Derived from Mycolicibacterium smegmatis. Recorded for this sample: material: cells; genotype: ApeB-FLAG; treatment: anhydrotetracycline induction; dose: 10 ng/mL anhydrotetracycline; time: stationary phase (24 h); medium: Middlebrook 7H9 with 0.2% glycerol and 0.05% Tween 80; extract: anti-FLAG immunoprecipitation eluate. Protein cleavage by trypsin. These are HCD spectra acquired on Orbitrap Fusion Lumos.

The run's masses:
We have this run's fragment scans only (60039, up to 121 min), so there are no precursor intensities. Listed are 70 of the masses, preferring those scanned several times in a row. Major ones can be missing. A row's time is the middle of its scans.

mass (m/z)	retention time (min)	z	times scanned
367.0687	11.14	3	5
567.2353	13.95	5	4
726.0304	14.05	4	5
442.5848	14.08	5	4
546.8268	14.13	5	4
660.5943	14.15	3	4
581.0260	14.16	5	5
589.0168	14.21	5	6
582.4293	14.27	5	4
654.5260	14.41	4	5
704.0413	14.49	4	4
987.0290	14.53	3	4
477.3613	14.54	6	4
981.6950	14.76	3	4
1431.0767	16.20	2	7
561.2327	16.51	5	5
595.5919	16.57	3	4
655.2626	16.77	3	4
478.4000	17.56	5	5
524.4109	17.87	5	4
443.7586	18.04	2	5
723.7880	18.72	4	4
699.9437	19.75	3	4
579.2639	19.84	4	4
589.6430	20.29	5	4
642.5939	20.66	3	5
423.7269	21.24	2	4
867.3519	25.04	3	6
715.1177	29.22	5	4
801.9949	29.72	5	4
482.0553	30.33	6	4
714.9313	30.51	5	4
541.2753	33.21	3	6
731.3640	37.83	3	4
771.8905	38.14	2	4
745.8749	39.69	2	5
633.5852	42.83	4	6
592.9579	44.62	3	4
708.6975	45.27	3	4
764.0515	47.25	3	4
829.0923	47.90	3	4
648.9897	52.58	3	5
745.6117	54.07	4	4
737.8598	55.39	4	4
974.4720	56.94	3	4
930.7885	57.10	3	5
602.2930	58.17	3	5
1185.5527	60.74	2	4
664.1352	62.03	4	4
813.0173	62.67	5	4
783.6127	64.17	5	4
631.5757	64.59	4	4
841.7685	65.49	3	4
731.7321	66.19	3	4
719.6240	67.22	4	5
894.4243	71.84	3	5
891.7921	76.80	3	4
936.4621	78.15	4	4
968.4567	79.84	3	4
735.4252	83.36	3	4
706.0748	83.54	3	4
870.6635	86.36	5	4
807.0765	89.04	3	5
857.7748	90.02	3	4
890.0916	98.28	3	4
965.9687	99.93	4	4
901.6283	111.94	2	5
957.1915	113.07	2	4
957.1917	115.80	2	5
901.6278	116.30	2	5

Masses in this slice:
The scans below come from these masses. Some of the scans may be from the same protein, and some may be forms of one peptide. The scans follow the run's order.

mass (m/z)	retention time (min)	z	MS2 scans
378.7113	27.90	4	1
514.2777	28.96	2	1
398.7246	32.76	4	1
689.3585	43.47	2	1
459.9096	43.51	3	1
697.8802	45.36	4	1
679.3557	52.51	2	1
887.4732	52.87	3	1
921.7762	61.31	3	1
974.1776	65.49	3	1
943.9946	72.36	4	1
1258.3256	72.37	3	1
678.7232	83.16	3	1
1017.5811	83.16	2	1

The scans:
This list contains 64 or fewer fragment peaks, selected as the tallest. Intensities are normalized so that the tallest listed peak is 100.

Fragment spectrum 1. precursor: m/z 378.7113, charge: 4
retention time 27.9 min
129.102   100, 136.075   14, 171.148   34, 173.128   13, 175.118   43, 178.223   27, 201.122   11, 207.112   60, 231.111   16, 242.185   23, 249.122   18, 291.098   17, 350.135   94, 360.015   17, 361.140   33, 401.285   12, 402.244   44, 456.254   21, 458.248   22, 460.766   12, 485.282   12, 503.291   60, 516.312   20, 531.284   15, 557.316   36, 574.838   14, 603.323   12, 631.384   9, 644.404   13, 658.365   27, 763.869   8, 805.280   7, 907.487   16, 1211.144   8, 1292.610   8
Match: SFELKEFKTGAVR
Estimated confidence: 98%
From: Phospholipid/glycerol acyltransferase (MSMEI_6240, I7GFR2)
What each peak is:
175.118: y1
402.244: y4
503.291: y5
631.384: y6
907.487: y8
574.838: y10²⁺
485.282: y5-H2O
207.112: a2

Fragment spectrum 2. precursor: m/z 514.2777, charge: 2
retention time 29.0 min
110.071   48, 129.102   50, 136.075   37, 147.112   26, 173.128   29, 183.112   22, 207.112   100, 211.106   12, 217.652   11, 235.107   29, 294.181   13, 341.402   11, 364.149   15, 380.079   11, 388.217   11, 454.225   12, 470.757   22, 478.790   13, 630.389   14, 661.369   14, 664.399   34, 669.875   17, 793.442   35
Match: SFELKEFK
Estimated confidence: 99%
From: Phospholipid/glycerol acyltransferase (MSMEI_6240, I7GFR2)
What each peak is:
147.112: y1
294.181: y2
664.399: y5
793.442: y6
470.757: y7²⁺
235.107: b2
364.149: b3
129.102: y1-H2O
388.217: y6-H2O²⁺
207.112: a2

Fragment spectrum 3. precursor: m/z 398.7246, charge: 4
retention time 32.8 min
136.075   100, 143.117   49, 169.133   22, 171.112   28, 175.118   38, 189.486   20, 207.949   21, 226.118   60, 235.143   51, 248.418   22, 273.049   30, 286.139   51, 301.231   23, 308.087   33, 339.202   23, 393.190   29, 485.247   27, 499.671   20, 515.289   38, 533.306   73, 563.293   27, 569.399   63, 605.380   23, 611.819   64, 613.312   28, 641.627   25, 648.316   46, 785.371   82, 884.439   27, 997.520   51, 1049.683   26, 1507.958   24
Match: AGLKPQLVHYYFR
Estimated confidence: 99%
From: Transcriptional regulator, TetR family (MSMEI_4657, I7GCW3)
What each peak is:
175.118: y1
485.247: y3
648.316: y4
785.371: y5
393.190: y5²⁺
884.439: y6
997.520: y7
563.293: y8²⁺
611.819: y9²⁺
339.202: int PQL
136.075: imm Y

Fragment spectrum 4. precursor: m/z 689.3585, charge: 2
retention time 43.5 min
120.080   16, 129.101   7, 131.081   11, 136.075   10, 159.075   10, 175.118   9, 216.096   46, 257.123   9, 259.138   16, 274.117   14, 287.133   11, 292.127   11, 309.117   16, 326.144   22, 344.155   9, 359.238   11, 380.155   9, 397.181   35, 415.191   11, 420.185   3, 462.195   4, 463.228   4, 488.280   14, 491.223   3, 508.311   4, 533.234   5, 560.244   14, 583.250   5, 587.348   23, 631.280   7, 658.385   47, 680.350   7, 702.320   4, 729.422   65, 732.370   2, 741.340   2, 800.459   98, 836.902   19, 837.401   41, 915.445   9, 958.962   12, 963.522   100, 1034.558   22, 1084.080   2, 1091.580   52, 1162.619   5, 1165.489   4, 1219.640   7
Match: SAGAGAYAAAVEALR
Estimated confidence: 99%
From: Phospholipid/glycerol acyltransferase (MSMEI_6240, I7GFR2)
What each peak is:
175.118: y1
359.238: y3
488.280: y4
587.348: y5
658.385: y6
729.422: y7
800.459: y8
963.522: y9
1034.558: y10
1091.580: y11
1162.619: y12
1219.640: y13
159.075: b2
216.096: b3
287.133: b4
344.155: b5
415.191: b6
326.144: b5-H2O
397.181: b6-H2O
560.244: b7-H2O
631.280: b8-H2O
702.320: b9-H2O
131.081: a2
259.138: a4
680.350: p-H2O²⁺
257.123: int AGAG
292.127: int GAY
136.075: imm Y

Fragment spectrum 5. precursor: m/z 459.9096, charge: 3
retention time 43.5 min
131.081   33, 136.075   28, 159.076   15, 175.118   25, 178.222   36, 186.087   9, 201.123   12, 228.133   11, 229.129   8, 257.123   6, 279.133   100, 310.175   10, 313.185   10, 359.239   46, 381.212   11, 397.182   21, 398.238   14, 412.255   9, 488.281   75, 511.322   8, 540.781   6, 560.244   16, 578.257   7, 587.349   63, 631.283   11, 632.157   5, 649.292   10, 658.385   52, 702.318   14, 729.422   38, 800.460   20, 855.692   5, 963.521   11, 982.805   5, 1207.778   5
Same neutral mass as scan 4, in a different charge state and at about the same time. The peaks in common include that scan's y1, y3, y4, y5, y6, y7, y8 and y9.
Match: SAGAGAYAAAVEALR
Estimated confidence: 99%
From: Phospholipid/glycerol acyltransferase (MSMEI_6240, I7GFR2)
What each peak is:
175.118: y1
359.239: y3
488.281: y4
587.349: y5
658.385: y6
729.422: y7
800.460: y8
963.521: y9
159.076: b2
578.257: b7
649.292: b8
397.182: b6-H2O
560.244: b7-H2O
631.283: b8-H2O
702.318: b9-H2O
131.081: a2
186.087: int GAG
257.123: int AGAG
313.185: int AAAV
136.075: imm Y

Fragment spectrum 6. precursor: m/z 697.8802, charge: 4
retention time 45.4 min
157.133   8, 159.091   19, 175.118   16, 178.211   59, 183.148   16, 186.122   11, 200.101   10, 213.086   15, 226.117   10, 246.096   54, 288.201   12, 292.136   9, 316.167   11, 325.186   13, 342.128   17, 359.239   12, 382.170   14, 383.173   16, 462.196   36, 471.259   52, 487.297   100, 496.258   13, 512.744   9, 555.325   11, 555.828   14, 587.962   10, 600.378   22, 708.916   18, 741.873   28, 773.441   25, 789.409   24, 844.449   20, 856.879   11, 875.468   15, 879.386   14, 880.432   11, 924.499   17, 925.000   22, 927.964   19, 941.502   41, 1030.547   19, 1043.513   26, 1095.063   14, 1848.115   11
Match: KKIPINVC[Carbamidomethyl]VGPPIEASGSPDELGAALR
Estimated confidence: 90%
From: Phospholipid/glycerol acyltransferase (MSMEI_6240, I7GFR2)
What each peak is:
175.118: y1
288.201: y2
359.239: y3
487.297: y5
600.378: y6
844.449: y8
941.502: y9
471.259: y9²⁺
555.325: b10²⁺
708.916: b13²⁺
773.441: b14²⁺
924.499: b18²⁺
1030.547: b20²⁺
1095.063: b21²⁺
200.101: int GAA
213.086: int PD
325.186: int PIN
342.128: int PDE
555.828: b10²⁺+i
925.000: b18²⁺+i

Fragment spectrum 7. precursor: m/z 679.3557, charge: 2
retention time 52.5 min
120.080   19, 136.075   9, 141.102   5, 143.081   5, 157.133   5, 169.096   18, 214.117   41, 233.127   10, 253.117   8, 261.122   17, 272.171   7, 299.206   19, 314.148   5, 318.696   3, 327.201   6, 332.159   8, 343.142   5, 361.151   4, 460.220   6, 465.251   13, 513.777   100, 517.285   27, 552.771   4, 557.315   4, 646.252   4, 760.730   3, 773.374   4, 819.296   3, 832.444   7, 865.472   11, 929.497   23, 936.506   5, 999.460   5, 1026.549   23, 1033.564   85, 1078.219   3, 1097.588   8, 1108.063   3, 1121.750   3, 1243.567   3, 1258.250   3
Match: YPAPPGAFWVPR
Estimated confidence: 99%
From: Phospholipid/glycerol acyltransferase (MSMEI_6240, I7GFR2)
What each peak is:
272.171: y2
557.315: y4
832.444: y7
929.497: y8
465.251: y8²⁺
1026.549: y9
513.777: y9²⁺
1097.588: y10
261.122: b2
332.159: b3
314.148: b3-H2O
233.127: a2
141.102: int PA-CO
169.096: int PA
120.080: imm F
136.075: imm Y

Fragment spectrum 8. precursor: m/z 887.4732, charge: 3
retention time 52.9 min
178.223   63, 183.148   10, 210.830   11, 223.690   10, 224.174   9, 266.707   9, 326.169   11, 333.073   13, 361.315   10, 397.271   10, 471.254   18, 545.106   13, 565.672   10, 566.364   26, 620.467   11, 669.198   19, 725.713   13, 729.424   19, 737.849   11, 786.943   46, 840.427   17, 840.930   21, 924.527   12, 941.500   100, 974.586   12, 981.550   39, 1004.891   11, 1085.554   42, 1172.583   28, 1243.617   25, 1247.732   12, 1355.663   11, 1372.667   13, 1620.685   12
Match: KIPINVC[Carbamidomethyl]VGPPIEASGSPDELGAALR
Estimated confidence: 90%
From: Phospholipid/glycerol acyltransferase (MSMEI_6240, I7GFR2)
What each peak is:
729.424: y7
941.500: y9
471.254: y9²⁺
1085.554: y11
1172.583: y12
1243.617: y13
1372.667: y14
840.427: y17²⁺
566.364: b5
924.527: b8
981.550: b9
224.174: b2-H2O
840.930: y17²⁺+i

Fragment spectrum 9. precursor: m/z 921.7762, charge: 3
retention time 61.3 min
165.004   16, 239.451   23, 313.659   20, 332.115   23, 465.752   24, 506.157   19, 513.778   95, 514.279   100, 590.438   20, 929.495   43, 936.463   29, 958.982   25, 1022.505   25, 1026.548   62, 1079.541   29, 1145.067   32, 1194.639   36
Relative to scan 7, this peptide measures about 1405.61 Da heavier. Shared peaks include scan 7's y8, y9 and y9²⁺.
Match: AAMSDMLESAQRDYPAPPGAFWVPR
Estimated confidence: 60%
From: Phospholipid/glycerol acyltransferase (MSMEI_6240, I7GFR2), if the peptide is right
What each peak is:
929.495: y8
1026.548: y9
513.778: y9²⁺
1194.639: y11
1022.505: y18²⁺
514.279: y9²⁺+i

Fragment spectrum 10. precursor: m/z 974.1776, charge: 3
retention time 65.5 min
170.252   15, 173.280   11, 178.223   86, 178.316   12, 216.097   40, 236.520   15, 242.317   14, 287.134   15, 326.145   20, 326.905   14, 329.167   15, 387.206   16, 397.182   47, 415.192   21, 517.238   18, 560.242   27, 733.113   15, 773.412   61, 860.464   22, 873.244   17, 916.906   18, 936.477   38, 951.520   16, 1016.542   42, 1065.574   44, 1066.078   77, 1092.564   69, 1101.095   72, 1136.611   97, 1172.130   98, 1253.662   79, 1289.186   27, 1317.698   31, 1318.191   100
Relative to scan 4, the neutral mass is about 1542.81 Da heavier. Recurring here: scan 4's b3, b4 and b6.
Match: SAGAGAYAAAVEALRAGELVGVYPEATISR
Estimated confidence: 90%
From: Phospholipid/glycerol acyltransferase (MSMEI_6240, I7GFR2)
What each peak is:
773.412: y7
387.206: y7²⁺
936.477: y8
1092.564: y10
951.520: y18²⁺
1065.574: y20²⁺
1101.095: y21²⁺
1136.611: y22²⁺
1172.130: y23²⁺
1253.662: y24²⁺
1289.186: y25²⁺
1317.698: y26²⁺
216.097: b3
287.134: b4
415.192: b6
326.145: b5-H2O
397.182: b6-H2O
560.242: b7-H2O
1066.078: y20²⁺+i

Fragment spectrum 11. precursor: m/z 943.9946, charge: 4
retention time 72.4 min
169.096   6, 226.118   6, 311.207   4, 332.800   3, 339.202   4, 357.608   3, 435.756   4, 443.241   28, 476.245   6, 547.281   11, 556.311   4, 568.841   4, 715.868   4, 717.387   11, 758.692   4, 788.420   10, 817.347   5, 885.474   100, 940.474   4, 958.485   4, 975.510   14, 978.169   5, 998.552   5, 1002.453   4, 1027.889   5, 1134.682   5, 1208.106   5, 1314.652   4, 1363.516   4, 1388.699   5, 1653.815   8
Match: ITFSGLENLPATGGAVVAINHTSYVDFLPAGLAATER
Estimated confidence: 60%
From: Phospholipid/glycerol acyltransferase (MSMEI_6240, I7GFR2), if the peptide is right
What each peak is:
476.245: y4
547.281: y5
717.387: y7
788.420: y8
885.474: y9
443.241: y9²⁺
998.552: y10
975.510: b9
1314.652: b26²⁺
958.485: b9-NH3
169.096: int PA
226.118: int PAG
339.202: int LPAG

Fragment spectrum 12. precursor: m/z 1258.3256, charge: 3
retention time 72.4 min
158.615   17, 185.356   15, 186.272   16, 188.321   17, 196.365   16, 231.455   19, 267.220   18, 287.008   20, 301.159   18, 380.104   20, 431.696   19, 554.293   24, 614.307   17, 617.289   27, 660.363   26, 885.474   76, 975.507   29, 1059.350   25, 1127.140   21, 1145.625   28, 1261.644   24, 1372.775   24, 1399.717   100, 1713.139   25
Match: ITFSGLENLPATGGAVVAINHTSYVDFLPAGLAATER
Estimated confidence: 60%
From: Phospholipid/glycerol acyltransferase (MSMEI_6240, I7GFR2), if the peptide is right
What each peak is:
660.363: y6
885.474: y9
1145.625: y11
1399.717: y28²⁺
975.507: b9

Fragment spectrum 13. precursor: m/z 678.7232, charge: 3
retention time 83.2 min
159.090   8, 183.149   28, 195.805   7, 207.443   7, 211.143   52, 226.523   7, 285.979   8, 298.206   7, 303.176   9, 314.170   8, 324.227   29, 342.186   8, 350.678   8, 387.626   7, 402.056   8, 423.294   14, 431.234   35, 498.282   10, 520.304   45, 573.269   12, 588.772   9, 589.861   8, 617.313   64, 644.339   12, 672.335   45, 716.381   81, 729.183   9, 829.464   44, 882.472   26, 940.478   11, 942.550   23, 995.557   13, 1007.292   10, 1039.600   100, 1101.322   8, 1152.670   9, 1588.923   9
Match: MALEAGVPIIPLIVWGAQR
Estimated confidence: 99%
From: Phospholipid/glycerol acyltransferase (MSMEI_6240, I7GFR2)
What each peak is:
303.176: y2
431.234: y4
617.313: y5
716.381: y6
829.464: y7
942.550: y8
1039.600: y9
520.304: y9²⁺
573.269: b6
672.335: b7
882.472: b9
995.557: b10
644.339: a7
183.149: int PI-CO
211.143: int PI
314.170: int ALE
324.227: int PII
423.294: int VPII
159.090: imm W

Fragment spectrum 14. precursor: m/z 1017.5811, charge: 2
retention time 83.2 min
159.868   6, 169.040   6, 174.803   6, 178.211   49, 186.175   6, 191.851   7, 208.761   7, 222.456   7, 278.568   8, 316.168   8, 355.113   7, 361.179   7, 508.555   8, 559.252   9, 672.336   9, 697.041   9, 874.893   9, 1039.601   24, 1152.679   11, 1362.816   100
Match: MALEAGVPIIPLIVWGAQR
Estimated confidence: 60%
From: Phospholipid/glycerol acyltransferase (MSMEI_6240, I7GFR2), if the peptide is right
What each peak is:
1039.601: y9
1152.679: y10
1362.816: y12
316.168: b3
672.336: b7

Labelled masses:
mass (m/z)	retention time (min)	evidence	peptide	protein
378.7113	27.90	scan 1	SFELKEFKTGAVR	Phospholipid/glycerol acyltransferase (I7GFR2)
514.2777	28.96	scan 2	SFELKEFK	Phospholipid/glycerol acyltransferase (I7GFR2)
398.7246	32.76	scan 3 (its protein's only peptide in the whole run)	AGLKPQLVHYYFR	Transcriptional regulator, TetR family (I7GCW3) (rests on one peptide)
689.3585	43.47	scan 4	SAGAGAYAAAVEALR	Phospholipid/glycerol acyltransferase (I7GFR2)
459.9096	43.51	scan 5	SAGAGAYAAAVEALR	Phospholipid/glycerol acyltransferase (I7GFR2)
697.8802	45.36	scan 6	KKIPINVC[Carbamidomethyl]VGPPIEASGSPDELGAALR	Phospholipid/glycerol acyltransferase (I7GFR2)
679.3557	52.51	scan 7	YPAPPGAFWVPR	Phospholipid/glycerol acyltransferase (I7GFR2)
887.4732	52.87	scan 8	KIPINVC[Carbamidomethyl]VGPPIEASGSPDELGAALR	Phospholipid/glycerol acyltransferase (I7GFR2)
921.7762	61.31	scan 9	AAMSDMLESAQRDYPAPPGAFWVPR (uncertain)	Phospholipid/glycerol acyltransferase (I7GFR2), if the peptide is right
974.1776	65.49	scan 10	SAGAGAYAAAVEALRAGELVGVYPEATISR	Phospholipid/glycerol acyltransferase (I7GFR2)
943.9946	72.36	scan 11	ITFSGLENLPATGGAVVAINHTSYVDFLPAGLAATER (uncertain)	Phospholipid/glycerol acyltransferase (I7GFR2), if the peptide is right
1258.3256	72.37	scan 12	ITFSGLENLPATGGAVVAINHTSYVDFLPAGLAATER (uncertain)	Phospholipid/glycerol acyltransferase (I7GFR2), if the peptide is right
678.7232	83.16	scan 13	MALEAGVPIIPLIVWGAQR	Phospholipid/glycerol acyltransferase (I7GFR2)
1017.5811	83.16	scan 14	MALEAGVPIIPLIVWGAQR (uncertain)	Phospholipid/glycerol acyltransferase (I7GFR2), if the peptide is right

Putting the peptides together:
- Scans 1, 2, 4, 5, 6, 7, 8, 10 and 13: 8 peptides of Phospholipid/glycerol acyltransferase (MSMEI_6240, I7GFR2). These scans cover residues 92-153, 166-192 and 206-217 of its 253 residues. Scans 9, 11, 12 and 14 may belong here too.